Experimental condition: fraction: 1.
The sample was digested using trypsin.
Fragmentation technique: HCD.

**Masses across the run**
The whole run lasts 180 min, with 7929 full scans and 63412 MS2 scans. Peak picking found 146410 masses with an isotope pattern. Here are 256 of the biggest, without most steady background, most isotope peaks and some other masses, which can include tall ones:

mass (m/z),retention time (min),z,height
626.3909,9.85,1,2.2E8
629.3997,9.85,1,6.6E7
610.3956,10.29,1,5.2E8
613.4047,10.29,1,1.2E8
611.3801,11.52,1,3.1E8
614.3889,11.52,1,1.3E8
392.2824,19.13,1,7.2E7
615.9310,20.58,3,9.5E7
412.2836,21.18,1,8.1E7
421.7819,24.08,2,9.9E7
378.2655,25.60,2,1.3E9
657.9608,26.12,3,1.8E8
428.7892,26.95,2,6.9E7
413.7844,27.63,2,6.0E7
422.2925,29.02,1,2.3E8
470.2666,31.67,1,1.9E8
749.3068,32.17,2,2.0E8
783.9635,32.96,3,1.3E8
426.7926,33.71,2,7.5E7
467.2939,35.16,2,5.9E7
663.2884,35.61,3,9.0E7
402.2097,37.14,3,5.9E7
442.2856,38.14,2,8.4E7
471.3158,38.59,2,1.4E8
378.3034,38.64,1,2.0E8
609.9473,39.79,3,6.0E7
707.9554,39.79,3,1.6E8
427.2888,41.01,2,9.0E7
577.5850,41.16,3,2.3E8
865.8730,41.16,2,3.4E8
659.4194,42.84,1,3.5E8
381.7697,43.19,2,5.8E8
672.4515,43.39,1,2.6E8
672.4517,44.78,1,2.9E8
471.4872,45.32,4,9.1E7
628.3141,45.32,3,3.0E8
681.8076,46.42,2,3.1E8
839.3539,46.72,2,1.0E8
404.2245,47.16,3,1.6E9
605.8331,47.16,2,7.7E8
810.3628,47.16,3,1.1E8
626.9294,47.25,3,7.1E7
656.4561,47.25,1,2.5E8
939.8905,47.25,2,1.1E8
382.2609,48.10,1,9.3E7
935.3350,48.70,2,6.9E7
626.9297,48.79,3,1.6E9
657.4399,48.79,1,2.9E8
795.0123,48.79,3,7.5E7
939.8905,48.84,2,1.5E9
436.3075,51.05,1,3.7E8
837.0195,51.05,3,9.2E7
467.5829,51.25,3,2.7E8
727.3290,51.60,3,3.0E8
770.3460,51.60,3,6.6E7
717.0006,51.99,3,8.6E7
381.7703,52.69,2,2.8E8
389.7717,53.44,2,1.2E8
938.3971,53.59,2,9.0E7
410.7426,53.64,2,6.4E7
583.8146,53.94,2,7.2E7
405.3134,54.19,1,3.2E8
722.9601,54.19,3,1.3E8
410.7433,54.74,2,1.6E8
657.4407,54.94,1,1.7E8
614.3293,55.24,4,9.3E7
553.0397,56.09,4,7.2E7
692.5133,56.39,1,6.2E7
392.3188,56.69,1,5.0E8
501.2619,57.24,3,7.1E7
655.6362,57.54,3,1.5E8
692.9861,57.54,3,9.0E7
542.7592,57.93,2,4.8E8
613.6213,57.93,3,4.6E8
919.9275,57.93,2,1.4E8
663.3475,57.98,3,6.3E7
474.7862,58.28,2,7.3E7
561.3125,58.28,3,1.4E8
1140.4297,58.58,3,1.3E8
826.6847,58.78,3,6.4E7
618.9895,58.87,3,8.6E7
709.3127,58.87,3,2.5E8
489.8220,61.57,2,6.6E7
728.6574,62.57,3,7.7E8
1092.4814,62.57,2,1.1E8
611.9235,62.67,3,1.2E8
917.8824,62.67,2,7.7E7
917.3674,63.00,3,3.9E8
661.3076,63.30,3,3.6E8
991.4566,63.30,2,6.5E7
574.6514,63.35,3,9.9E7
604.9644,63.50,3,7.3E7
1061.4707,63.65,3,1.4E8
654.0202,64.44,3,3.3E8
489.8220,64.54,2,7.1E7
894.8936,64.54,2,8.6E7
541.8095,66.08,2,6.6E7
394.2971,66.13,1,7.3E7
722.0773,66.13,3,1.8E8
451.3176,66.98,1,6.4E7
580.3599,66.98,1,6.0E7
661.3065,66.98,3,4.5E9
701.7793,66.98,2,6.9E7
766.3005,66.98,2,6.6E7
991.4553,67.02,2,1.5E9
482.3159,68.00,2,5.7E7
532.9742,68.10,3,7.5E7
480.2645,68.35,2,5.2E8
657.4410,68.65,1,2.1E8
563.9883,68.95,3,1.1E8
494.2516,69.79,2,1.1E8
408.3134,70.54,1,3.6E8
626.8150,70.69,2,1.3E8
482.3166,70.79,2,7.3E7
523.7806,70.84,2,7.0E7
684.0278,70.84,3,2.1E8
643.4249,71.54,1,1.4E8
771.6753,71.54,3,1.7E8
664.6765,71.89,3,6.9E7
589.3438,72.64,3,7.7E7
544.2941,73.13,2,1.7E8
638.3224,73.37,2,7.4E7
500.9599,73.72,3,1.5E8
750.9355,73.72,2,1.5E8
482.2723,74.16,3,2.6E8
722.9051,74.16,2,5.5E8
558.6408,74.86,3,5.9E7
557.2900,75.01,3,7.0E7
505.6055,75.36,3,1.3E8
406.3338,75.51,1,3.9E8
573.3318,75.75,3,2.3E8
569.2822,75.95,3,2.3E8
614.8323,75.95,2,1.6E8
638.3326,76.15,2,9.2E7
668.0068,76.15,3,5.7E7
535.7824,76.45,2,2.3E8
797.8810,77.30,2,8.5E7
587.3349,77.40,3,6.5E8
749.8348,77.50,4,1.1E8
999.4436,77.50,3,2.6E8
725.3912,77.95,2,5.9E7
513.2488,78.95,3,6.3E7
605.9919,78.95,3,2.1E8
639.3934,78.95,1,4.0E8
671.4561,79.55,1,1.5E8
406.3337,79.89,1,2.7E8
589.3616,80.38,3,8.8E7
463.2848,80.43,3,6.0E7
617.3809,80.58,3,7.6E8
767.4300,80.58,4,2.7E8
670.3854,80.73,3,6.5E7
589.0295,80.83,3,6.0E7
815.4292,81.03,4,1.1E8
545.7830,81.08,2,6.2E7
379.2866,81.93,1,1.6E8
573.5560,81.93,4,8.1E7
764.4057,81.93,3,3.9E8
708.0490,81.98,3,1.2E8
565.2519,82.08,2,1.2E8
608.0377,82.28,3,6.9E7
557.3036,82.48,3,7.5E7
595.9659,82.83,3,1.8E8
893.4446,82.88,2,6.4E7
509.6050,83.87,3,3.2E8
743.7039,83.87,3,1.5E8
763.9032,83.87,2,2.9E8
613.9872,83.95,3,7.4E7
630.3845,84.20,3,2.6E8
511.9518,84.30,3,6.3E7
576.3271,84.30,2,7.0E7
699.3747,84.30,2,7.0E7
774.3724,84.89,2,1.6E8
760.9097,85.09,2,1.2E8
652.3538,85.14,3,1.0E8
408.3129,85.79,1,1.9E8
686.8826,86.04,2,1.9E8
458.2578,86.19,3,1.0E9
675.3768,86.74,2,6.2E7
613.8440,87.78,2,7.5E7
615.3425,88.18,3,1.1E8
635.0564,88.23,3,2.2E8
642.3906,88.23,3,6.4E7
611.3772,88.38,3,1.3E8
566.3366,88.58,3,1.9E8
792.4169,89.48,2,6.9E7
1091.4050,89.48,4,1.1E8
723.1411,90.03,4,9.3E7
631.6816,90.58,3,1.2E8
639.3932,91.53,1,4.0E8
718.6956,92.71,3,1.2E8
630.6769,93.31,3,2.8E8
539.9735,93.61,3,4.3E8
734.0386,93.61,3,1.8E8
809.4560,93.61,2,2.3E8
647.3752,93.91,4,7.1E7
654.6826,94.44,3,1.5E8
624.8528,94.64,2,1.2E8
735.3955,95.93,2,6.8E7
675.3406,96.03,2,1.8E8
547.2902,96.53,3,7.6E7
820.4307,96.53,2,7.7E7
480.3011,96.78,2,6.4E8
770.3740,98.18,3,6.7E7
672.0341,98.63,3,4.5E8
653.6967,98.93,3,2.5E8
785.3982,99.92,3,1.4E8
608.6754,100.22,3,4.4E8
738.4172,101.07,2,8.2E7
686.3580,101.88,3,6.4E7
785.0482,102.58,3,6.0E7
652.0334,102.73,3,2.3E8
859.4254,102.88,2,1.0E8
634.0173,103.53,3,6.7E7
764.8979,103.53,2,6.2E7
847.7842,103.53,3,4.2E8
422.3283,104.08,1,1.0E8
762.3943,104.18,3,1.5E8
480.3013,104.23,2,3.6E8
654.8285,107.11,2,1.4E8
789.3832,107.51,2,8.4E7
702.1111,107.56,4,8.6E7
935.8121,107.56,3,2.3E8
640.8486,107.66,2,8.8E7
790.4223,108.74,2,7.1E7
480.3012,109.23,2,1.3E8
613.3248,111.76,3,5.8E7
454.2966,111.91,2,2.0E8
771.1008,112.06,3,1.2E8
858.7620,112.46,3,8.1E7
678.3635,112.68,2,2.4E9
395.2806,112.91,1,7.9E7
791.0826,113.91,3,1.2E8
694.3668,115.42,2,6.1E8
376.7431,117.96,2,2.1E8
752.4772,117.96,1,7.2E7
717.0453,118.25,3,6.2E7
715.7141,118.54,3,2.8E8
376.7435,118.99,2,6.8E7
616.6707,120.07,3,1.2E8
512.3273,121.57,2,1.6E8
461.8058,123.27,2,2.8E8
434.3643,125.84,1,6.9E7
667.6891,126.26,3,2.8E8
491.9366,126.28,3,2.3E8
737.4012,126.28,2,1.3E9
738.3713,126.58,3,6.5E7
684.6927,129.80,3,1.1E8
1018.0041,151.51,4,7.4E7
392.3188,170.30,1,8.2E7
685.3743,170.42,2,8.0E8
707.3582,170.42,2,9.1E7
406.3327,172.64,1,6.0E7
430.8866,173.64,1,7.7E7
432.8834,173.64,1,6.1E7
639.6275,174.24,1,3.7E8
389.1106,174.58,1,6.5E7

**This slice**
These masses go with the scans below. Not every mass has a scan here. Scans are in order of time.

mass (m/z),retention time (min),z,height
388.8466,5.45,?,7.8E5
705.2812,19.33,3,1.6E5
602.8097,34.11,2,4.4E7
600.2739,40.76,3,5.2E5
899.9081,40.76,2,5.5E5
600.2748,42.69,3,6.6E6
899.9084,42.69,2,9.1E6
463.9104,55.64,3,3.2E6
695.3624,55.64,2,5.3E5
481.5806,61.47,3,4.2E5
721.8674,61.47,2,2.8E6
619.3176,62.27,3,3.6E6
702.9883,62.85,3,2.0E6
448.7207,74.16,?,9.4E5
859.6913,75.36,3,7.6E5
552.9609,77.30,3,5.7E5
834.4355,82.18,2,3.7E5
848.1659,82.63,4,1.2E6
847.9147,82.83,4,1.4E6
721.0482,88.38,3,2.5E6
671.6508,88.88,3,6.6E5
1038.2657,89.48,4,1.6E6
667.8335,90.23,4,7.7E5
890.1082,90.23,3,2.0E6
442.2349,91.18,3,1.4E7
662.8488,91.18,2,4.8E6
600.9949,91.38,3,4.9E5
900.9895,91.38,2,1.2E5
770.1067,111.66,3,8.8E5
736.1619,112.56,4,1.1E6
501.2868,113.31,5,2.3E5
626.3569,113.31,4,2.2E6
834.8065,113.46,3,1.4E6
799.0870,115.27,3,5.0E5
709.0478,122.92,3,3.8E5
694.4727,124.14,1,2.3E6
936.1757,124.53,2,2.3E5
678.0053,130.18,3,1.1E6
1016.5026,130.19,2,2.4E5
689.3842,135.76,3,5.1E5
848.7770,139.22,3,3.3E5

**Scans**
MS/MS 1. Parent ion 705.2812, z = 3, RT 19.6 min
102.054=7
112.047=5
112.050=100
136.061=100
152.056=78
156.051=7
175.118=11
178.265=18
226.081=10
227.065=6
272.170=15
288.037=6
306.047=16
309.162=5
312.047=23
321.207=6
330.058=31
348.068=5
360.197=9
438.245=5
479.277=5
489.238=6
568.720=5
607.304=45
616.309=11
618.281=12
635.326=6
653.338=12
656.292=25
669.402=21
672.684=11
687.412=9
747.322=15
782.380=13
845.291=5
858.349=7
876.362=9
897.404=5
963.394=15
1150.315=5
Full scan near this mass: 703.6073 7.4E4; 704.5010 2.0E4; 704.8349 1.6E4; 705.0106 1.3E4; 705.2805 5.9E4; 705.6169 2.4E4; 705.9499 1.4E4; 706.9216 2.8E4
Peptide: [TMTpro]-SSSSEDS[Phospho]SSEEEEGQR, 55% or [TMTpro]-SSSSEDSS[Phospho]SEEEEGQR, 40%
The site of the modification is ambiguous.
Explained peaks, assuming the first: 175.12: y1 | 360.20: y3 | 489.24: y4 | 618.28: y5 | 747.32: y6 | 876.36: y7 | 963.39: y8 | 479.28: b2 | 653.34: b4 | 782.38: b5 | 897.40: b6 | 858.35: y7-H2O | 635.33: b4-H2O | 102.05: imm E

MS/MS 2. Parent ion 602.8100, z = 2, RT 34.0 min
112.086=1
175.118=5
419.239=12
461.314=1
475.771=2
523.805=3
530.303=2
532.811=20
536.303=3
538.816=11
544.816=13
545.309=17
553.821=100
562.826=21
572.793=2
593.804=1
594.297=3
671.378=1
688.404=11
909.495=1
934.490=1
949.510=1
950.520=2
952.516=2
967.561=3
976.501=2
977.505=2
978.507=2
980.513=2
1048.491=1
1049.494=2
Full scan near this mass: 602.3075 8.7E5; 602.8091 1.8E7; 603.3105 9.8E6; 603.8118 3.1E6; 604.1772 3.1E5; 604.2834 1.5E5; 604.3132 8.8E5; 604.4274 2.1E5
Peptide: unknown

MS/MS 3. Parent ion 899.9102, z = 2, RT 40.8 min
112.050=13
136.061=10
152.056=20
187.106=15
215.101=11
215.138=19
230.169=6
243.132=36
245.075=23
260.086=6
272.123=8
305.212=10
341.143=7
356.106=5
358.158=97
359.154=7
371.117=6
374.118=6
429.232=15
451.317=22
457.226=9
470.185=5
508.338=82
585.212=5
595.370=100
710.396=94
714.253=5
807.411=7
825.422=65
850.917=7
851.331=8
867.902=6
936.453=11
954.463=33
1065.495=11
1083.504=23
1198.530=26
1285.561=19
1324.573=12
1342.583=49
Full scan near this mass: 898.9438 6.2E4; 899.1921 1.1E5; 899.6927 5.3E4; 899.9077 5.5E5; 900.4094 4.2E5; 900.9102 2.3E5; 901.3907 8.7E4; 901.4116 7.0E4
Peptide: IEDVGSDEEDDSGK[TMTpro], 99%
Explained peaks: 451.32: y1 | 508.34: y2 | 595.37: y3 | 710.40: y4 | 825.42: y5 | 954.46: y6 | 1083.50: y7 | 1198.53: y8 | 1285.56: y9 | 1342.58: y10 | 243.13: b2 | 358.16: b3 | 457.23: b4 | 807.41: y5-H2O | 936.45: y6-H2O | 1065.50: y7-H2O | 1324.57: y10-H2O | 215.14: a2 | 429.23: a4 | 187.11: internal DV-CO | 215.10: internal DV | 245.08: internal ED | 260.09: internal GSD | 272.12: internal DVG | 356.11: internal DEE-H2O | 359.15: internal DVGS | 374.12: internal DEE | 305.21: whole tag

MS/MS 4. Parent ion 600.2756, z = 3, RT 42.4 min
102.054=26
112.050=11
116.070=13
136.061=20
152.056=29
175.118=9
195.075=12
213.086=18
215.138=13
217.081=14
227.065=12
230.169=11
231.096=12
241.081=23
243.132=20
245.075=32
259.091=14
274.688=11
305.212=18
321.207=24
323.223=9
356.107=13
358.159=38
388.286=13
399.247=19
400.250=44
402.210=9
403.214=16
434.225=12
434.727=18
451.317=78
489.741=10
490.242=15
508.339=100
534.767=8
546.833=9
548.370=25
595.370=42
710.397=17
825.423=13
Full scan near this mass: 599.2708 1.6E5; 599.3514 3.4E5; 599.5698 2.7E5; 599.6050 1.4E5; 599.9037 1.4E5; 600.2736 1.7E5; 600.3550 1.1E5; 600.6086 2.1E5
Same neutral mass as scan 3, at another charge, but 2 min later. Recurring here: scan 3's b2, b3, y1, y2, y3, y4 and y5.
Peptide: IEDVGSDEEDDSGK[TMTpro], 99%
Explained peaks: 451.32: y1 | 508.34: y2 | 595.37: y3 | 710.40: y4 | 825.42: y5 | 243.13: b2 | 358.16: b3 | 215.14: a2 | 102.05: imm E | 305.21: whole tag

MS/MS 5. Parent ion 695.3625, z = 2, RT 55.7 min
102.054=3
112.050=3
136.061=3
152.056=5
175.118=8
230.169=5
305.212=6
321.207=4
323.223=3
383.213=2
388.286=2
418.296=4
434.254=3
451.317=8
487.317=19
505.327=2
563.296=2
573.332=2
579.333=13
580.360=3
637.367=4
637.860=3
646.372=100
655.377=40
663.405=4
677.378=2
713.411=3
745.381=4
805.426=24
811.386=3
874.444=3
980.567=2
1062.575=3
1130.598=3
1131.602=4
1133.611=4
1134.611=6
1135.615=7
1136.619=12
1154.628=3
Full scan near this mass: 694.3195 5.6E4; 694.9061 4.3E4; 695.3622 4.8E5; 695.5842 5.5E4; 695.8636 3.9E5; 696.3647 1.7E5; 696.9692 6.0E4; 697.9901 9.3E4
Peptide: [TMTpro]-LS[Phospho]PEPVAHR, 99%
Explained peaks: 175.12: y1 | 383.21: y3 | 579.33: y5 | 805.43: y7 | 418.30: b1 | 811.39: b4 | 874.44: y8-H3PO4 | 487.32: b2-H3PO4 | 713.41: b4-H3PO4 | 980.57: b7-H3PO4 | 646.37: precursor-H3PO4++ | 102.05: imm E | 305.21: whole tag

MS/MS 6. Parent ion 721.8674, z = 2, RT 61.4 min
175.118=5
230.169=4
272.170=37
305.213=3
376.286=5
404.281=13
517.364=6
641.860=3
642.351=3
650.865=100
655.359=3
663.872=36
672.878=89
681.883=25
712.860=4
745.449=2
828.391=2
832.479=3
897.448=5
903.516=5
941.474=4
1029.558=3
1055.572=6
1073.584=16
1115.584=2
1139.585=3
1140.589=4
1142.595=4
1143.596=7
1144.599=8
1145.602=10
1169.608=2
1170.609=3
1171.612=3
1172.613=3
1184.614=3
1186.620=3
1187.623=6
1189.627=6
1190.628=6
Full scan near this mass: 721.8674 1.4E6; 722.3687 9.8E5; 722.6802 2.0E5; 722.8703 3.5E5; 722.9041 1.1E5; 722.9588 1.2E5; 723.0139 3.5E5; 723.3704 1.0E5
Peptide: [TMTpro]-VLGGNSATS[Phospho]PR, 98%
Explained peaks: 175.12: y1 | 272.17: y2 | 404.28: b1 | 517.36: b2 | 745.45: b5 | 832.48: b6 | 903.52: b7 | 828.39: y9-H3PO4 | 941.47: y10-H3PO4 | 1073.58: b9-H3PO4 | 376.29: a1 | 672.88: precursor-H3PO4++ | 712.86: precursor-H2O++ | 305.21: whole tag

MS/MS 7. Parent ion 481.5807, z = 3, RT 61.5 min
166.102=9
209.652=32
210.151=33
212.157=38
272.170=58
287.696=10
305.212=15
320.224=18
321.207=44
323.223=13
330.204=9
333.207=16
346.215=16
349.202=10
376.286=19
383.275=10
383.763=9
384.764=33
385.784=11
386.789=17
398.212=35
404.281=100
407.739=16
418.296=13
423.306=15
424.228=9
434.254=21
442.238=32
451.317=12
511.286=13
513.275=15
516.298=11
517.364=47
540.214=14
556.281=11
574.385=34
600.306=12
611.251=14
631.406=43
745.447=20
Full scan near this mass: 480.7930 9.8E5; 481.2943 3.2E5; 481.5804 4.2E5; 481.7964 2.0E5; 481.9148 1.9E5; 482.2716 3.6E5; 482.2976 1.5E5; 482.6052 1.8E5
Same neutral mass as scan 6, in a different charge state and at about the same time. Recurring here: that scan's b1, b2, b5 and y2.
Peptide: [TMTpro]-VLGGNSATS[Phospho]PR, 95%
Explained peaks: 272.17: y2 | 540.21: y4 | 611.25: y5 | 404.28: b1 | 517.36: b2 | 574.39: b3 | 631.41: b4 | 745.45: b5 | 442.24: y4-H3PO4 | 513.28: y5-H3PO4 | 600.31: y6-H3PO4 | 376.29: a1 | 305.21: whole tag

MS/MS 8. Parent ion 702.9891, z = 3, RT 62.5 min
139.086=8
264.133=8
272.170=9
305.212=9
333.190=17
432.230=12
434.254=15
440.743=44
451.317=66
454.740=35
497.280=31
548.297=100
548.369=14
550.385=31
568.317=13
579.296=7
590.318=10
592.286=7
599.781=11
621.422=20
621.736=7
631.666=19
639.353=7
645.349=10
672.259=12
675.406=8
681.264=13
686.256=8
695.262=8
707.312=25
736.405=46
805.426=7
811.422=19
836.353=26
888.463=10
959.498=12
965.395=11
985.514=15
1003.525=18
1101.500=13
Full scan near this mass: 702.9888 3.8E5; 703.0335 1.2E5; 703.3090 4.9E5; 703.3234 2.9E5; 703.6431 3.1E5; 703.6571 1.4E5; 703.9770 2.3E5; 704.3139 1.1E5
Peptide: [TMTpro]-ENPPS[Phospho]PPTS[Phospho]PAAPQPR, 95%
Explained peaks: 272.17: y2 | 497.28: y4 | 568.32: y5 | 639.35: y6 | 736.41: y7 | 1101.50: y10 | 599.78: y11++ | 434.25: b1 | 548.30: b2 | 645.35: b3 | 805.43: y8-H3PO4 | 1003.53: y10-H3PO4 | 811.42: b5-H3PO4 | 305.21: whole tag

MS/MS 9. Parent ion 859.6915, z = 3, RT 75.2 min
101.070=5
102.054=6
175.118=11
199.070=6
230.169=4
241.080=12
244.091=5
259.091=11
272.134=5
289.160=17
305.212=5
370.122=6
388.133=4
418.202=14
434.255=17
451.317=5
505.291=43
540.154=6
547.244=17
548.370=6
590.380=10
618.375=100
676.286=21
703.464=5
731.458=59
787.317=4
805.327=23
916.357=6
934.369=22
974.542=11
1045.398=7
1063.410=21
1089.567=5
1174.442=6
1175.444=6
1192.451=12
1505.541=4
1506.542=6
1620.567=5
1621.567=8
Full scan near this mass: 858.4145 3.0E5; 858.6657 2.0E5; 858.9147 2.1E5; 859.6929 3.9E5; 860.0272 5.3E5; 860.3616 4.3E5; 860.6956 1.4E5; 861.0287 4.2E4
Peptide: [TMTpro]-EALIQDDS[Phospho]EEEEEEEENR, 99%
Explained peaks: 175.12: y1 | 289.16: y2 | 418.20: y3 | 547.24: y4 | 676.29: y5 | 805.33: y6 | 934.37: y7 | 1063.41: y8 | 1192.45: y9 | 434.26: b1 | 505.29: b2 | 618.38: b3 | 731.46: b4 | 974.54: b6 | 1089.57: b7 | 272.13: y2-NH3 | 787.32: y6-H2O | 916.36: y7-H2O | 1045.40: y8-H2O | 1174.44: y9-H2O | 1505.54: y12-H3PO4 | 1620.57: y13-H3PO4 | 590.38: a3 | 703.46: a4 | 241.08: internal EE-H2O | 244.09: internal QD | 259.09: internal EE | 370.12: internal EEE-H2O | 388.13: internal EEE | 101.07: imm Q | 102.05: imm E | 305.21: whole tag | 1175.44: y9-H2O isotope | 1506.54: y12-H3PO4 isotope | 1621.57: y13-H3PO4 isotope

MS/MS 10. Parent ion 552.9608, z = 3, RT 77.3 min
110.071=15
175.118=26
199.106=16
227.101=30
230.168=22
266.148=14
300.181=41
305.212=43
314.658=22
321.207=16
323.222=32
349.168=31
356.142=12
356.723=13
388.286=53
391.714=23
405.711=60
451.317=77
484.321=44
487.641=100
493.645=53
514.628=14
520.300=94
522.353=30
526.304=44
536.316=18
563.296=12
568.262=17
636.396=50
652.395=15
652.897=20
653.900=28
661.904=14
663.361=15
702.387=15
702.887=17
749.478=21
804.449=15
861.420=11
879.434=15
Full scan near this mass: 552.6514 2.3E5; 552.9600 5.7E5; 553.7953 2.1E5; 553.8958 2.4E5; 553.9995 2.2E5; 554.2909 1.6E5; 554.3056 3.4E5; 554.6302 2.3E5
Peptide: [TMTpro]-RS[Phospho]S[Phospho]LLNAK[TMTpro], 85% or [TMTpro]-RS[Phospho]S[Phospho]ILNAK[TMTpro], 15%
Mass alone cannot separate the I and L versions.
Explained peaks, assuming the first: 451.32: y1 | 522.35: y2 | 636.40: y3 | 749.48: y4 | 314.66: b2++ | 568.26: b6++ | 349.17: b3-H3PO4++ | 405.71: b4-H3PO4++ | 520.30: precursor-H3PO4+++ | 305.21: whole tag

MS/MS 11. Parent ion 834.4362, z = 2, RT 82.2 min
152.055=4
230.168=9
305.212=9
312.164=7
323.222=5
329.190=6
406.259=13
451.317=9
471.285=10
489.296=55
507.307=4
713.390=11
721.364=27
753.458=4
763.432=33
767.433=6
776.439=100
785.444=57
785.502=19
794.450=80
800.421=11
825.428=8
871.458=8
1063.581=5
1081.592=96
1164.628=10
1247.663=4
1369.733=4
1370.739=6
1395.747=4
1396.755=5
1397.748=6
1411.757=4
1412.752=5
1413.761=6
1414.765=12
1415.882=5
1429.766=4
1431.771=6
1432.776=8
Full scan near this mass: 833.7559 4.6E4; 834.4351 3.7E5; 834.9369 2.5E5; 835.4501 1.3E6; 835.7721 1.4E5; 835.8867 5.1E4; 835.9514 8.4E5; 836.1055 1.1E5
Peptide: [TMTpro]-TT[Phospho]PLASPSLSPGR, 95%
Explained peaks: 329.19: y3 | 713.39: y7 | 800.42: y8 | 871.46: y9 | 1081.59: y11 | 406.26: b1 | 312.16: y3-NH3 | 1063.58: y11-H2O | 1164.63: y12-H3PO4 | 489.30: b2-H3PO4 | 785.44: precursor-H3PO4++ | 825.43: precursor-H2O++ | 305.21: whole tag

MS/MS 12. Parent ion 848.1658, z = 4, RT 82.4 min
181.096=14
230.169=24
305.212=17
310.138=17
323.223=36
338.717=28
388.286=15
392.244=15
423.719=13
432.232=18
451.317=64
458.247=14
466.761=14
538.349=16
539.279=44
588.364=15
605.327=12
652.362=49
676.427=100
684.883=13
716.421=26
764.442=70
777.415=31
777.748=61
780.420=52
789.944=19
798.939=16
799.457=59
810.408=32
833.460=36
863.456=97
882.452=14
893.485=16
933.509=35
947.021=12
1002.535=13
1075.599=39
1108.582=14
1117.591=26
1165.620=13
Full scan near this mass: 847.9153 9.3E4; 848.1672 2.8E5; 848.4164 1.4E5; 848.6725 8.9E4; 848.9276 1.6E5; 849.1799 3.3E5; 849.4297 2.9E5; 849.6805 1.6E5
Peptide: [TMTpro]-SM[Oxidation]LQT[Phospho]PPDQNLSGSK[TMTpro]S[Phospho]PC[Carbamidomethyl]PQK[TMTpro] via the M+1 peak, 95%
Explained peaks: 451.32: y1 | 676.43: y3 | 338.72: y3++ | 933.51: y5 | 882.45: y10++ | 392.24: b1 | 539.28: b2 | 652.36: b3 | 780.42: b4 | 1002.54: y6-H3PO4 | 789.94: y9-H3PO4++ | 833.46: y10-H3PO4++ | 947.02: y12-H3PO4++ | 1165.62: y16-H3PO4++ | 588.36: b3-CH4SO | 716.42: b4-CH4SO | 863.46: b5-H3PO4 | 310.14: internal PPD | 305.21: whole tag

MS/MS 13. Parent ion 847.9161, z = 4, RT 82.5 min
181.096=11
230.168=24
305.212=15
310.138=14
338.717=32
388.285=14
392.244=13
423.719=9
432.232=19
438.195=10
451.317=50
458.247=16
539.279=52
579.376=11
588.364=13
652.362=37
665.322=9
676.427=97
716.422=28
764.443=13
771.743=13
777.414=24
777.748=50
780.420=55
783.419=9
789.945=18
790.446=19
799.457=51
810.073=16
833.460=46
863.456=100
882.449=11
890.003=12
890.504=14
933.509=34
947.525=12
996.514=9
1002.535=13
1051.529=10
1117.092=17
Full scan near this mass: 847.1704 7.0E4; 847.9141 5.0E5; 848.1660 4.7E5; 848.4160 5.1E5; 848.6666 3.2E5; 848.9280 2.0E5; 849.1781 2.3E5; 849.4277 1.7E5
Peptide: [TMTpro]-SM[Oxidation]LQT[Phospho]PPDQNLSGSK[TMTpro]S[Phospho]PC[Carbamidomethyl]PQK[TMTpro], 95% or [TMTpro]-SM[Oxidation]LQT[Phospho]PPDQNLSGS[Phospho]K[TMTpro]SPC[Carbamidomethyl]PQK[TMTpro], 5%
The site of the modification is ambiguous.
Explained peaks, assuming the first: 451.32: y1 | 579.38: y2 | 676.43: y3 | 338.72: y3++ | 933.51: y5 | 882.45: y10++ | 810.07: y16+++ | 392.24: b1 | 539.28: b2 | 652.36: b3 | 780.42: b4 | 1002.54: y6-H3PO4 | 789.95: y9-H3PO4++ | 833.46: y10-H3PO4++ | 890.00: y11-H3PO4++ | 1051.53: y13-NH3++ | 1117.09: y15-H3PO4++ | 588.36: b3-CH4SO | 716.42: b4-CH4SO | 863.46: b5-H3PO4 | 310.14: internal PPD | 438.20: internal PPDQ | 665.32: internal PPDQNL | 305.21: whole tag | 790.45: y9-H3PO4++ isotope | 890.50: y11-H3PO4++ isotope

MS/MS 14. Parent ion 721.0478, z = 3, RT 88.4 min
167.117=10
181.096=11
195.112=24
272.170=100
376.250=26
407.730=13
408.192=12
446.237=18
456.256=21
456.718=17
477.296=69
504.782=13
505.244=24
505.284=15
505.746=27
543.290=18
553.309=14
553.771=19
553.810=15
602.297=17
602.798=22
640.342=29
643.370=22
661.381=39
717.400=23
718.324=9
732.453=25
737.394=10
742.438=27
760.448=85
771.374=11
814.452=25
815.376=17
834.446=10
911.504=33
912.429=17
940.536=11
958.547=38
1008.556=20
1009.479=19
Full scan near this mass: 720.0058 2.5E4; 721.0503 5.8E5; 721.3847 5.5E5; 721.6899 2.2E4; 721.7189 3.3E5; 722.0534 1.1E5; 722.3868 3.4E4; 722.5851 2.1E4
Peptide: [TMTpro]-ATPSVPTPPPPPPPAT[Phospho]PR, 98%
Explained peaks: 272.17: y2 | 718.32: y6 | 815.38: y7 | 408.19: y7++ | 912.43: y8 | 456.72: y8++ | 1009.48: y9 | 505.24: y9++ | 553.77: y10++ | 602.30: y11++ | 376.25: b1 | 477.30: b2 | 661.38: b4 | 760.45: b5 | 958.55: b7 | 717.40: y7-H3PO4 | 814.45: y8-H3PO4 | 407.73: y8-H3PO4++ | 911.50: y9-H3PO4 | 456.26: y9-H3PO4++ | 1008.56: y10-H3PO4 | 504.78: y10-H3PO4++ | 553.31: y11-H3PO4++ | 643.37: b4-H2O | 742.44: b5-H2O | 940.54: b7-H2O | 732.45: a5 | 167.12: internal PP-CO | 195.11: internal PP | 505.28: y10-H3PO4++ isotope | 505.75: y9++ isotope | 553.81: y11-H3PO4++ isotope | 602.80: y11++ isotope

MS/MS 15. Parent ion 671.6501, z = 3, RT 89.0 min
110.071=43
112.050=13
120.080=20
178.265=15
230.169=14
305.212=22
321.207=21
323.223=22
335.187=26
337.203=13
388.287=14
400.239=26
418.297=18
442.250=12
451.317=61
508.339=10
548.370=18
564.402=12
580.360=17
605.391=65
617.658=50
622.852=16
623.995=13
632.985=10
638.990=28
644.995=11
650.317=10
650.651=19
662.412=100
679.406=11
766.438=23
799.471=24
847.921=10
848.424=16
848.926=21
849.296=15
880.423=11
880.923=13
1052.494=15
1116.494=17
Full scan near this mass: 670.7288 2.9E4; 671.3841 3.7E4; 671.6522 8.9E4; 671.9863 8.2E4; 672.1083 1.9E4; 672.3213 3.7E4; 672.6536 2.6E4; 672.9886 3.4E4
Peptide: [TMTpro]-S[Phospho]DDM[Oxidation]FAFHGPGK[TMTpro], 85%
Explained peaks: 451.32: y1 | 508.34: y2 | 605.39: y3 | 662.41: y4 | 799.47: y5 | 400.24: y5++ | 849.30: b4 | 1116.49: b7-H3PO4 | 638.99: precursor-H3PO4+++ | 650.32: precursor-CH4SO+++ | 110.07: imm H | 120.08: imm F | 305.21: whole tag | 650.65: precursor-CH4SO+++ isotope

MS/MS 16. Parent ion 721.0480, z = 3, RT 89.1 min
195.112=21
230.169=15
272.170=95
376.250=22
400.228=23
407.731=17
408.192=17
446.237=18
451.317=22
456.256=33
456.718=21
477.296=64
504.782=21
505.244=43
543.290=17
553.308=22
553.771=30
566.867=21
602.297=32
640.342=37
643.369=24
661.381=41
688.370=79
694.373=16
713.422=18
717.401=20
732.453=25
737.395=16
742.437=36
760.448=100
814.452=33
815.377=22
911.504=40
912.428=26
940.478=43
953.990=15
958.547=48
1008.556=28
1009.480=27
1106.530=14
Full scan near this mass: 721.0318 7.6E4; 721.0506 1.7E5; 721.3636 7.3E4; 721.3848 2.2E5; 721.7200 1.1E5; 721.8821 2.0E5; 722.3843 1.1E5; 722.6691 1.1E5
The same precursor as scan 14. The peaks in common include scan 14's y7, y7++, y8, y8++, y9, y9++, y10++ and y11++.
Peptide: [TMTpro]-ATPSVPTPPPPPPPAT[Phospho]PR, 95%
Explained peaks: 272.17: y2 | 815.38: y7 | 408.19: y7++ | 912.43: y8 | 456.72: y8++ | 1009.48: y9 | 505.24: y9++ | 1106.53: y10 | 553.77: y10++ | 602.30: y11++ | 376.25: b1 | 477.30: b2 | 661.38: b4 | 760.45: b5 | 958.55: b7 | 717.40: y7-H3PO4 | 814.45: y8-H3PO4 | 407.73: y8-H3PO4++ | 911.50: y9-H3PO4 | 456.26: y9-H3PO4++ | 1008.56: y10-H3PO4 | 504.78: y10-H3PO4++ | 553.31: y11-H3PO4++ | 643.37: b4-H2O | 742.44: b5-H2O | 732.45: a5 | 195.11: internal PP

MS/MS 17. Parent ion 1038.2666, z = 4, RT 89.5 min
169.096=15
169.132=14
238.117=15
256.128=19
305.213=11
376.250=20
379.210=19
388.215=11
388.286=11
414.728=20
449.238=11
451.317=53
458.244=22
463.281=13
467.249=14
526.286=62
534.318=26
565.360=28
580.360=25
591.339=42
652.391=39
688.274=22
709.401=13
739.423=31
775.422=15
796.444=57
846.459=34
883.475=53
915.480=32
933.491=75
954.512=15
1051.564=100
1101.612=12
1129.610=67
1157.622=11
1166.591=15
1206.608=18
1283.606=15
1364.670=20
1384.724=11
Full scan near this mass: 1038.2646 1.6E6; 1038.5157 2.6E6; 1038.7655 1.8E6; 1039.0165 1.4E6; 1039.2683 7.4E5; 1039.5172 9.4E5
Peptide: [TMTpro]-ASAGPSASPVPSAPSS[Phospho]PRPAAALPASESTDPASGSSNK[TMTpro], 70% or [TMTpro]-ASAGPSASPVPSAPS[Phospho]SPRPAAALPASESTDPASGSSNK[TMTpro], 20%
The site of the modification is ambiguous.
Explained peaks, assuming the first: 451.32: y1 | 565.36: y2 | 652.39: y3 | 739.42: y4 | 796.44: y5 | 883.48: y6 | 954.51: y7 | 1051.56: y8 | 526.29: y8++ | 1166.59: y9 | 376.25: b1 | 463.28: b2 | 534.32: b3 | 591.34: b4 | 775.42: b6 | 846.46: b7 | 933.49: b8 | 1129.61: b10 | 1384.72: b13 | 1206.61: b23++ | 915.48: b8-H2O | 1157.62: b23-H3PO4++ | 1101.61: a10 | 169.10: internal AP | 238.12: internal PSA-H2O | 256.13: internal PSA | 305.21: whole tag

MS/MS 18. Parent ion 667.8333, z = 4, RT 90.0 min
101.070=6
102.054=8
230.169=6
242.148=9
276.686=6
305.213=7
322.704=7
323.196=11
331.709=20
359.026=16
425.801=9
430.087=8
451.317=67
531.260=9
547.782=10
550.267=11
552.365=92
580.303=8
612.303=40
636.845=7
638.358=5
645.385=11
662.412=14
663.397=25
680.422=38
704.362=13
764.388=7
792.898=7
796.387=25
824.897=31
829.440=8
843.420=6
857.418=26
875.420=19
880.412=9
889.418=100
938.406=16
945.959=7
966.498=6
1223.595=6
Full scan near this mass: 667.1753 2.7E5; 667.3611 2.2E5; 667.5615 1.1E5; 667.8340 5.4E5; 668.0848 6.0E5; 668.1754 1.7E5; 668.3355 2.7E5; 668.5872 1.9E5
Peptide: [TMTpro]-YM[Oxidation]LTHQELAS[Phospho]DGEIQTK[TMTpro], 98%
Explained peaks: 451.32: y1 | 552.37: y2 | 276.69: y2++ | 680.42: y3 | 829.44: b4 | 966.50: b5 | 547.78: b6++ | 1223.60: b7 | 612.30: b7++ | 704.36: b9++ | 938.41: b13++ | 662.41: y3-H2O | 663.40: y3-NH3 | 331.71: y3-H2O++ | 796.39: b11-H3PO4++ | 824.90: b12-H3PO4++ | 889.42: b13-H3PO4++ | 945.96: b14-H3PO4++ | 242.15: internal IQ | 101.07: imm Q | 102.05: imm E | 305.21: whole tag

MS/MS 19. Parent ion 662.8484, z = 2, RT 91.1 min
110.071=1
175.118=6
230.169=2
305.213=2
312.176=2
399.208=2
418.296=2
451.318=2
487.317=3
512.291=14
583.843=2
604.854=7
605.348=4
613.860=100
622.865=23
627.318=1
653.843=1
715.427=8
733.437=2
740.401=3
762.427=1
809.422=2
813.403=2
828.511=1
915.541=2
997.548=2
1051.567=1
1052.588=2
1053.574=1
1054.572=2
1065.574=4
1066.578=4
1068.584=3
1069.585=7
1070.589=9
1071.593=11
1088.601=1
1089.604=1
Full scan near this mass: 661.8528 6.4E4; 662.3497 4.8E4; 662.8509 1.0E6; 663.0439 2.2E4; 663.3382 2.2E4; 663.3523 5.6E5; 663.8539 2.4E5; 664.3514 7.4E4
Peptide: [TMTpro]-LS[Phospho]LDLSHR, 99%
Explained peaks: 175.12: y1 | 312.18: y2 | 399.21: y3 | 512.29: y4 | 627.32: y5 | 740.40: y6 | 418.30: b1 | 813.40: b4 | 809.42: y7-H3PO4 | 487.32: b2-H3PO4 | 715.43: b4-H3PO4 | 828.51: b5-H3PO4 | 915.54: b6-H3PO4 | 613.86: precursor-H3PO4++ | 653.84: precursor-H2O++ | 110.07: imm H | 305.21: whole tag

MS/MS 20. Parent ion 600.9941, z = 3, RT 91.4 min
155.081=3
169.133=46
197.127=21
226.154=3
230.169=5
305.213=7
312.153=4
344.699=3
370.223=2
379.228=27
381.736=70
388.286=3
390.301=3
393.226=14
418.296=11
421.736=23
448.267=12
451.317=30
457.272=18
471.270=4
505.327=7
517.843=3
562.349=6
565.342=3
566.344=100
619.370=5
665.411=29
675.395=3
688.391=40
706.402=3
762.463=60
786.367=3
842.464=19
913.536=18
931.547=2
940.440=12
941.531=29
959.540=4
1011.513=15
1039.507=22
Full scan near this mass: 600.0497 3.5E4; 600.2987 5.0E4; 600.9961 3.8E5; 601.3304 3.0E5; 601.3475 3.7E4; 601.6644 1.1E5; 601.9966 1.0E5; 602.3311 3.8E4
Peptide: [TMTpro]-LSGGS[Phospho]PGVPVDK[TMTpro], 99%
Explained peaks: 451.32: y1 | 566.34: y2 | 665.41: y3 | 762.46: y4 | 381.74: y4++ | 418.30: b1 | 505.33: b2 | 562.35: b3 | 619.37: b4 | 786.37: b5 | 940.44: b7 | 1039.51: b8 | 688.39: b5-H3PO4 | 842.46: b7-H3PO4 | 941.53: b8-H3PO4 | 390.30: a1 | 1011.51: a8 | 155.08: internal PG | 169.13: internal VP-CO | 197.13: internal VP | 312.15: internal PVD | 305.21: whole tag

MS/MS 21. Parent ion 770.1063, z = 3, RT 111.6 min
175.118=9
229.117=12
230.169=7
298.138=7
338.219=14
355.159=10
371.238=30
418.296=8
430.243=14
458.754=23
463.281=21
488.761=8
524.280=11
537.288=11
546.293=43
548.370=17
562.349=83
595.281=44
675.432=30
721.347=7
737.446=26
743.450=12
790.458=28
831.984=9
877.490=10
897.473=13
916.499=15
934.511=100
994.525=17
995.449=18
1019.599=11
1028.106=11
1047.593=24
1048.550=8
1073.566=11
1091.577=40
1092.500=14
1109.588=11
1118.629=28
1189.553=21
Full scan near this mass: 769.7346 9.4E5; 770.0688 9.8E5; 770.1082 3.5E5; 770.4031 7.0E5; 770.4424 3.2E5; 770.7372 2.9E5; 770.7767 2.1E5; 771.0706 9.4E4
Peptide: no peptide assigned

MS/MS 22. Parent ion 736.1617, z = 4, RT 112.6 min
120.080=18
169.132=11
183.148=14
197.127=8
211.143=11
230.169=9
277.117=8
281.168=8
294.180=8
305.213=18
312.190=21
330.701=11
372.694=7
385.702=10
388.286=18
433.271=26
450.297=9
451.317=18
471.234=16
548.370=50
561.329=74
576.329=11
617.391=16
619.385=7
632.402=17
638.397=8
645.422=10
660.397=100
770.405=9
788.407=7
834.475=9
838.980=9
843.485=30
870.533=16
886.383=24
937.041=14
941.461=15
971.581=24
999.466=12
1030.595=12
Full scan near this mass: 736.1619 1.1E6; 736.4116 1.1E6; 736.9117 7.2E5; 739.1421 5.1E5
Peptide: [TMTpro]-QQVPITPVSQWK[TMTpro]PES[Phospho]PK[TMTpro], 99%
Explained peaks: 451.32: y1 | 548.37: y2 | 941.46: y5 | 471.23: y5++ | 433.27: b1 | 561.33: b2 | 660.40: b3 | 870.53: b5 | 971.58: b6 | 617.39: y3-H3PO4 | 843.49: y5-H3PO4 | 638.40: y6-H3PO4++ | 838.98: y9-H3PO4++ | 937.04: y11-H3PO4++ | 632.40: a3 | 169.13: internal VP-CO | 183.15: internal PI-CO | 197.13: internal VP | 211.14: internal PI | 294.18: internal PIT-H2O | 312.19: internal PIT | 619.39: internal WK[TMTpro] | 834.48: internal SQWK[TMTpro] | 1030.60: internal PVSQWK[TMTpro] | 305.21: whole tag

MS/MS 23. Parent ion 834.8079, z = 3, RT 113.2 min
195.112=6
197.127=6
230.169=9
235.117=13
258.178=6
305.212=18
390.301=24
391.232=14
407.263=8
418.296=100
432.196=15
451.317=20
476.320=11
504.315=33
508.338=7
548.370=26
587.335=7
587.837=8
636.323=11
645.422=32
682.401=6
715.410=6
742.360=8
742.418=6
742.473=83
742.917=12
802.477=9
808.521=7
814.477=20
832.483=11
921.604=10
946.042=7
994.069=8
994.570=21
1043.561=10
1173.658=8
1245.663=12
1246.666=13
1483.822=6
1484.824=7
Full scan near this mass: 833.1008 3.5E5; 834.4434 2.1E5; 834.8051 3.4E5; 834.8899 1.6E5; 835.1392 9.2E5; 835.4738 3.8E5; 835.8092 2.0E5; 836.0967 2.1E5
Peptide: [TMTpro]-LPPPVIPGGVPHQS[Phospho]PPPK[TMTpro], 85%
Explained peaks: 451.32: y1 | 548.37: y2 | 645.42: y3 | 742.47: y4 | 636.32: y8++ | 418.30: b1 | 808.52: b5 | 921.60: b6 | 1173.66: y8-H3PO4 | 587.34: y8-H3PO4++ | 1483.82: y12-H3PO4 | 742.42: y12-H3PO4++ | 994.07: y17-H3PO4++ | 390.30: a1 | 195.11: internal PP | 197.13: internal PV | 235.12: internal PH | 391.23: internal PPPV | 407.26: internal PPVI | 504.32: internal PPPVI | 305.21: whole tag | 587.84: y8-H3PO4++ isotope | 1484.82: y12-H3PO4 isotope

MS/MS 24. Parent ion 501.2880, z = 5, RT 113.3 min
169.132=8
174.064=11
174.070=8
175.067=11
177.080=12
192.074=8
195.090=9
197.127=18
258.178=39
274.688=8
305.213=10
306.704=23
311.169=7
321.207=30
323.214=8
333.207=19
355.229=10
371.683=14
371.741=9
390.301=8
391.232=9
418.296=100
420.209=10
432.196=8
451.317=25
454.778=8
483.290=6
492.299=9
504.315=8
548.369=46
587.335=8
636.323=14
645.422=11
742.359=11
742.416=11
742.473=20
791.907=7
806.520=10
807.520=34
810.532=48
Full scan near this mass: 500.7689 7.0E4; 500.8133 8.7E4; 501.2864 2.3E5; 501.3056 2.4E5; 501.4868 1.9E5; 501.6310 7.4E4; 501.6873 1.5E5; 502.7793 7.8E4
Same neutral mass as scan 23, in a different charge state and at about the same time. Recurring here: scan 23's b1, y1, y2, y3, y4 and y8++.
Peptide: [TMTpro]-LPPPVIPGGVPHQS[Phospho]PPPK[TMTpro], 85%
Explained peaks: 451.32: y1 | 548.37: y2 | 274.69: y2++ | 645.42: y3 | 323.21: y3++ | 742.47: y4 | 371.74: y4++ | 636.32: y8++ | 418.30: b1 | 587.34: y8-H3PO4++ | 742.42: y12-H3PO4++ | 390.30: a1 | 311.17: internal PGGV | 391.23: internal PPPV | 504.32: internal PPPVI | 305.21: whole tag

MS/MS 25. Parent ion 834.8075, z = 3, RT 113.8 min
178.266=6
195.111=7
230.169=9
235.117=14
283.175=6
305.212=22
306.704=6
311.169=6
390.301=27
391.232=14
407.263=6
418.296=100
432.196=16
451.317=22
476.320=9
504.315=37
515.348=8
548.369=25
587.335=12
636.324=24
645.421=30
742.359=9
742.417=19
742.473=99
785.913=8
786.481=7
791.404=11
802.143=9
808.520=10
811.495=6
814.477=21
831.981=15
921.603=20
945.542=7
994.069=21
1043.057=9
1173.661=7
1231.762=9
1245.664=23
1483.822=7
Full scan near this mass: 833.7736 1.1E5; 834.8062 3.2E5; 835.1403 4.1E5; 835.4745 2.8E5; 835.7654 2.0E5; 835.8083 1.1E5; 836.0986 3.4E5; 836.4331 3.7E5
The same precursor as scan 23. Recurring here: that scan's b1, b5, b6, y1, y2, y3, y4 and y8++.
Peptide: [TMTpro]-LPPPVIPGGVPHQS[Phospho]PPPK[TMTpro], 99%
Explained peaks: 451.32: y1 | 548.37: y2 | 645.42: y3 | 742.47: y4 | 636.32: y8++ | 791.40: y12++ | 1043.06: y17++ | 418.30: b1 | 515.35: b2 | 808.52: b5 | 921.60: b6 | 1231.76: b10 | 811.50: y5-H3PO4 | 1173.66: y8-H3PO4 | 587.34: y8-H3PO4++ | 1483.82: y12-H3PO4 | 742.42: y12-H3PO4++ | 945.54: y16-H3PO4++ | 994.07: y17-H3PO4++ | 831.98: b14-H3PO4++ | 390.30: a1 | 802.14: precursor-H3PO4+++ | 195.11: internal PP | 235.12: internal PH | 311.17: internal PGGV | 391.23: internal PPPV | 407.26: internal PPVI | 504.32: internal PPPVI | 305.21: whole tag

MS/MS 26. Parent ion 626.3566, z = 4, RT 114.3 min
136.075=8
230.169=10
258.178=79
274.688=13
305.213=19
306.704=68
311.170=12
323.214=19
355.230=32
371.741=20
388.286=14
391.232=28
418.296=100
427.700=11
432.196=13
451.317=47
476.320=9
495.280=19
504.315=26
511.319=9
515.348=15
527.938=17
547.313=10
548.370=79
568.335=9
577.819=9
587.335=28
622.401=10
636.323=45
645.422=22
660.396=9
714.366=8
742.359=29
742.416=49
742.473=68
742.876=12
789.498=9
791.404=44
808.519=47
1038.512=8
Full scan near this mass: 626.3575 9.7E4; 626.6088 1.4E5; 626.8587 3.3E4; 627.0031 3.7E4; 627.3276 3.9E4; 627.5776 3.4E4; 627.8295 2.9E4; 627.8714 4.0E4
Same neutral mass as scan 25, at another charge. The peaks in common include scan 25's b2, b5, y1, y2, y3, y4, y8++ and y12++.
Peptide: [TMTpro]-LPPPVIPGGVPHQS[Phospho]PPPK[TMTpro], 95%
Explained peaks: 451.32: y1 | 548.37: y2 | 274.69: y2++ | 645.42: y3 | 323.21: y3++ | 742.47: y4 | 371.74: y4++ | 636.32: y8++ | 714.37: y10++ | 742.88: y11++ | 791.40: y12++ | 527.94: y12+++ | 418.30: b1 | 515.35: b2 | 808.52: b5 | 587.34: y8-H3PO4++ | 742.42: y12-H3PO4++ | 311.17: internal PGGV | 391.23: internal PPPV | 504.32: internal PPPVI | 305.21: whole tag

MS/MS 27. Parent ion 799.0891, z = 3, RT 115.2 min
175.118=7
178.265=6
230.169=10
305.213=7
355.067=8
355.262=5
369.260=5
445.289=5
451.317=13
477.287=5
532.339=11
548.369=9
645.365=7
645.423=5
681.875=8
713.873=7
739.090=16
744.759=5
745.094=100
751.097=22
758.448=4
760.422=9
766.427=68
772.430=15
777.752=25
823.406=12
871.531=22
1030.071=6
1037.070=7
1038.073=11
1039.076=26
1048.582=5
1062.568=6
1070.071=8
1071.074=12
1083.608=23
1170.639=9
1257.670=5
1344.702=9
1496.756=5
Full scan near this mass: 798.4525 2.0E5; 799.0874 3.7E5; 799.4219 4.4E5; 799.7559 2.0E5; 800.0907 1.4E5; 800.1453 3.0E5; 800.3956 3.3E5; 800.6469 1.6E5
Peptide: [TMTpro]-K[TMTpro]M[Oxidation]S[Phospho]SSSPDLLSAALGAR, 98%
Explained peaks: 175.12: y1 | 645.37: y7 | 758.45: y8 | 871.53: y9 | 1083.61: y11 | 1170.64: y12 | 1257.67: y13 | 1344.70: y14 | 369.26: b1++ | 477.29: b3-H3PO4++ | 713.87: b8-H3PO4++ | 766.43: precursor-H3PO4+++ | 777.75: precursor-CH4SO+++ | 305.21: whole tag

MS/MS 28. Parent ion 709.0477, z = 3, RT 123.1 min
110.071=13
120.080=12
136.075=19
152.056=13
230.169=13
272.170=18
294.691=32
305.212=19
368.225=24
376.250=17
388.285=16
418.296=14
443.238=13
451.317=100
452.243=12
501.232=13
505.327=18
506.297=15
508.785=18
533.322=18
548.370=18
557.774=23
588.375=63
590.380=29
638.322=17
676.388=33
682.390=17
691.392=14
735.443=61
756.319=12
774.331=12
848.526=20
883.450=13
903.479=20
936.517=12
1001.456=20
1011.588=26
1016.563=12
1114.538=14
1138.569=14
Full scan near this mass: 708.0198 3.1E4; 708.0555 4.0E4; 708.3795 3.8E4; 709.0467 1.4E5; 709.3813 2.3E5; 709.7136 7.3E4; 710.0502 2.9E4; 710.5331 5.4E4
Peptide: [TMTpro]-ASS[Phospho]GSINIYLFHK[TMTpro], 50% or [TMTpro]-AS[Phospho]SGSINIYLFHK[TMTpro], 40%
The site of the modification is ambiguous.
Explained peaks, assuming the first: 451.32: y1 | 588.38: y2 | 294.69: y2++ | 735.44: y3 | 368.23: y3++ | 848.53: y4 | 1011.59: y5 | 506.30: y5++ | 376.25: b1 | 774.33: b5 | 1001.46: b7 | 1114.54: b8 | 756.32: b5-H2O | 903.48: b7-H3PO4 | 1016.56: b8-H3PO4 | 676.39: precursor-H3PO4+++ | 110.07: imm H | 120.08: imm F | 136.08: imm Y | 305.21: whole tag

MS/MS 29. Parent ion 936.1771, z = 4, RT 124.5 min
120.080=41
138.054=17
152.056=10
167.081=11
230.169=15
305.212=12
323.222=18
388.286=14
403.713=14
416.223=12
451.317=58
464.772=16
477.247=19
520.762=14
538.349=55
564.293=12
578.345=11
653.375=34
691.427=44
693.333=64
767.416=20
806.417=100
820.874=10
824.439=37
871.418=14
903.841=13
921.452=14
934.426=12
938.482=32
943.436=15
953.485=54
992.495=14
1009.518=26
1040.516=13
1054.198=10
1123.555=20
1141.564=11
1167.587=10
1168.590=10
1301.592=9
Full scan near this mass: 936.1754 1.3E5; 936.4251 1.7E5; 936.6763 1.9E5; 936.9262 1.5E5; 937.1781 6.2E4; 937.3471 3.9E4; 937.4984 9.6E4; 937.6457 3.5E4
Peptide: [TMTpro]-GSDELFSTC[Carbamidomethyl]VS[Phospho]NGPFIM[Oxidation]SSSASAANGNDSK[TMTpro], 45% or [TMTpro]-GSDELFSTC[Carbamidomethyl]VSNGPFIM[Oxidation]S[Phospho]SSASAANGNDSK[TMTpro], 20% or [TMTpro]-GSDELFSTC[Carbamidomethyl]VSNGPFIM[Oxidation]SS[Phospho]SASAANGNDSK[TMTpro], 15% or [TMTpro]-GSDELFSTC[Carbamidomethyl]VSNGPFIM[Oxidation]SSS[Phospho]ASAANGNDSK[TMTpro], 15%
The site of the modification is ambiguous.
Explained peaks, assuming the first: 451.32: y1 | 538.35: y2 | 653.38: y3 | 767.42: y4 | 824.44: y5 | 938.48: y6 | 1009.52: y7 | 1167.59: y9 | 564.29: b3 | 693.33: b4 | 806.42: b5 | 953.49: b6 | 1040.52: b7 | 1141.56: b8 | 1301.59: b9 | 921.45: y6-NH3 | 992.50: y7-NH3 | 871.42: y15-H2O++ | 1123.56: b8-H2O | 120.08: imm F | 305.21: whole tag | 1168.59: y9 isotope

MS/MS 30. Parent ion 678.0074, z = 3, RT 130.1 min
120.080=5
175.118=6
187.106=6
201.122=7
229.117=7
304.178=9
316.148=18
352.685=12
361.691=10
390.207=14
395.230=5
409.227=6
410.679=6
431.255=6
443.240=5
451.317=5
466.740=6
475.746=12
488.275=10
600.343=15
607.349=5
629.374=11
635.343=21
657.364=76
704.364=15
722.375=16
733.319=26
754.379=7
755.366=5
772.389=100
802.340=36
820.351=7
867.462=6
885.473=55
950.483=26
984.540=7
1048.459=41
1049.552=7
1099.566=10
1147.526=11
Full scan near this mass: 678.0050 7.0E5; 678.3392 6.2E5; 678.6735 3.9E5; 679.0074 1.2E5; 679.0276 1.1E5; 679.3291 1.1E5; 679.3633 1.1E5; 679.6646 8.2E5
Peptide: [TMTpro]-GS[Phospho]GFSLDVIDGPISQR, 98%
Explained peaks: 175.12: y1 | 390.21: y3 | 600.34: y5 | 657.36: y6 | 772.39: y7 | 885.47: y8 | 443.24: y8++ | 984.54: y9 | 1099.57: y10 | 733.32: b4 | 820.35: b5 | 1048.46: b7 | 1147.53: b8 | 754.38: y7-H2O | 755.37: y7-NH3 | 867.46: y8-H2O | 431.26: b2-H3PO4 | 488.28: b3-H3PO4 | 635.34: b4-H3PO4 | 722.38: b5-H3PO4 | 802.34: b5-H2O | 950.48: b7-H3PO4 | 1049.55: b8-H3PO4 | 201.12: internal SL | 229.12: internal LD | 316.15: internal SLD | 120.08: imm F

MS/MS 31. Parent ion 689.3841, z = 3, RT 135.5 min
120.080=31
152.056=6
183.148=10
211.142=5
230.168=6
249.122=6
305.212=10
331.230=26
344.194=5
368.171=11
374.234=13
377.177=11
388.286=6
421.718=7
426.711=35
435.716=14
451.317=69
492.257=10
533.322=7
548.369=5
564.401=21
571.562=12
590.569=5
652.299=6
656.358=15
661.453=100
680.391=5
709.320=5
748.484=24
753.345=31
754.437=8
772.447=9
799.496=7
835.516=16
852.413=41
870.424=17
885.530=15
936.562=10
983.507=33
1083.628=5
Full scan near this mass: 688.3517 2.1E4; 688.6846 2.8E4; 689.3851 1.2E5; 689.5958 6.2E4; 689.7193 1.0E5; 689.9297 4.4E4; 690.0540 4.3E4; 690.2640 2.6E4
Peptide: [TMTpro]-S[Phospho]PTTVLFTSSPIK[TMTpro], 99%
Explained peaks: 451.32: y1 | 564.40: y2 | 661.45: y3 | 331.23: y3++ | 748.48: y4 | 835.52: y5 | 936.56: y6 | 1083.63: y7 | 870.42: b5 | 983.51: b6 | 652.30: b3-H2O | 753.35: b4-H2O | 772.45: b5-H3PO4 | 852.41: b5-H2O | 885.53: b6-H3PO4 | 183.15: internal PI-CO | 211.14: internal PI | 249.12: internal FT | 120.08: imm F | 305.21: whole tag

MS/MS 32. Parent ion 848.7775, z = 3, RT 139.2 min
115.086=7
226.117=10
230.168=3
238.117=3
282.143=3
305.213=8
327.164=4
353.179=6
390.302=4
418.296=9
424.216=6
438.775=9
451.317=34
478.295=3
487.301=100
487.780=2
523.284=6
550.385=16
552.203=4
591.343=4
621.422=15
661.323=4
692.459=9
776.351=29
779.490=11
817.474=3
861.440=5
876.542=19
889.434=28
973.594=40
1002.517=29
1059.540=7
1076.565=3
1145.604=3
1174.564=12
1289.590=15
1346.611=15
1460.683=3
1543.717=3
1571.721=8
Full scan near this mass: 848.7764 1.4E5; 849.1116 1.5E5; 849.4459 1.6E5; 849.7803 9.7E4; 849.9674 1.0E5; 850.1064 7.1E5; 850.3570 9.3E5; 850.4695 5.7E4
Peptide: [TMTpro]-IY[Phospho]DILGDDGPQPPSAAVK[TMTpro], 99%
Explained peaks: 451.32: y1 | 550.39: y2 | 621.42: y3 | 692.46: y4 | 779.49: y5 | 876.54: y6 | 438.78: y6++ | 973.59: y7 | 487.30: y7++ | 418.30: b1 | 661.32: b2 | 776.35: b3 | 889.43: b4 | 1002.52: b5 | 1059.54: b6 | 1174.56: b7 | 1289.59: b8 | 1346.61: b9 | 1571.72: b11 | 478.30: y7-H2O++ | 591.34: y9-NH3++ | 390.30: a1 | 861.44: a4 | 226.12: internal PQ | 282.14: internal PPS | 327.16: internal PSAA | 353.18: internal PPSA | 424.22: internal PPSAA | 523.28: internal PPSAAV | 305.21: whole tag

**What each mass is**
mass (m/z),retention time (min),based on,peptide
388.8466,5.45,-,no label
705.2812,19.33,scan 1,[TMTpro]-SSSSEDS[Phospho]SSEEEEGQR (site uncertain)
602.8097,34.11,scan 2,no label
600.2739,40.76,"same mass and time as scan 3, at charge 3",IEDVGSDEEDDSGK[TMTpro]
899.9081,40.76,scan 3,IEDVGSDEEDDSGK[TMTpro]
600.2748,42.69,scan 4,IEDVGSDEEDDSGK[TMTpro]
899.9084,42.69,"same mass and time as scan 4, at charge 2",IEDVGSDEEDDSGK[TMTpro]
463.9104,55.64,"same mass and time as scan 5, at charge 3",[TMTpro]-LS[Phospho]PEPVAHR
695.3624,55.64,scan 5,[TMTpro]-LS[Phospho]PEPVAHR
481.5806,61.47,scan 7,[TMTpro]-VLGGNSATS[Phospho]PR
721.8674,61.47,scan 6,[TMTpro]-VLGGNSATS[Phospho]PR
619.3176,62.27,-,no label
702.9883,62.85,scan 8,[TMTpro]-ENPPS[Phospho]PPTS[Phospho]PAAPQPR
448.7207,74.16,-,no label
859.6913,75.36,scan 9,[TMTpro]-EALIQDDS[Phospho]EEEEEEEENR
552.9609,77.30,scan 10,[TMTpro]-RS[Phospho]S[Phospho]LLNAK[TMTpro]
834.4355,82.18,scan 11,[TMTpro]-TT[Phospho]PLASPSLSPGR
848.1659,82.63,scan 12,[TMTpro]-SM[Oxidation]LQT[Phospho]PPDQNLSGSK[TMTpro]S[Phospho]PC[Carbamidomethyl]PQK[TMTpro] via the M+1 peak
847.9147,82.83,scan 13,[TMTpro]-SM[Oxidation]LQT[Phospho]PPDQNLSGSK[TMTpro]S[Phospho]PC[Carbamidomethyl]PQK[TMTpro] (site uncertain)
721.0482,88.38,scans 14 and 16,[TMTpro]-ATPSVPTPPPPPPPAT[Phospho]PR
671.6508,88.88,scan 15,[TMTpro]-S[Phospho]DDM[Oxidation]FAFHGPGK[TMTpro]
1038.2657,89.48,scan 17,[TMTpro]-ASAGPSASPVPSAPSS[Phospho]PRPAAALPASESTDPASGSSNK[TMTpro] (site uncertain)
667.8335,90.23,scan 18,[TMTpro]-YM[Oxidation]LTHQELAS[Phospho]DGEIQTK[TMTpro]
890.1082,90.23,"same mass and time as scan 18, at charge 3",[TMTpro]-YM[Oxidation]LTHQELAS[Phospho]DGEIQTK[TMTpro]
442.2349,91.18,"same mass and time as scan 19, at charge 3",[TMTpro]-LS[Phospho]LDLSHR
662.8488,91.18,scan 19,[TMTpro]-LS[Phospho]LDLSHR
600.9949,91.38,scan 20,[TMTpro]-LSGGS[Phospho]PGVPVDK[TMTpro]
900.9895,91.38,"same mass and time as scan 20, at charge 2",[TMTpro]-LSGGS[Phospho]PGVPVDK[TMTpro]
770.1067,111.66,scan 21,no label
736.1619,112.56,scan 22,[TMTpro]-QQVPITPVSQWK[TMTpro]PES[Phospho]PK[TMTpro]
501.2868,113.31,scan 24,[TMTpro]-LPPPVIPGGVPHQS[Phospho]PPPK[TMTpro]
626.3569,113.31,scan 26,[TMTpro]-LPPPVIPGGVPHQS[Phospho]PPPK[TMTpro]
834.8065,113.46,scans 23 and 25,[TMTpro]-LPPPVIPGGVPHQS[Phospho]PPPK[TMTpro]
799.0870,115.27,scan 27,[TMTpro]-K[TMTpro]M[Oxidation]S[Phospho]SSSPDLLSAALGAR
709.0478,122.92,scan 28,[TMTpro]-ASS[Phospho]GSINIYLFHK[TMTpro] (site uncertain)
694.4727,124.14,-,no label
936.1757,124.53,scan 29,[TMTpro]-GSDELFSTC[Carbamidomethyl]VS[Phospho]NGPFIM[Oxidation]SSSASAANGNDSK[TMTpro] (site uncertain)
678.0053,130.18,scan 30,[TMTpro]-GS[Phospho]GFSLDVIDGPISQR
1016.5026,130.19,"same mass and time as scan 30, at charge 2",[TMTpro]-GS[Phospho]GFSLDVIDGPISQR
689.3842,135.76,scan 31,[TMTpro]-S[Phospho]PTTVLFTSSPIK[TMTpro]
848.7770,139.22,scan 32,[TMTpro]-IY[Phospho]DILGDDGPQPPSAAVK[TMTpro]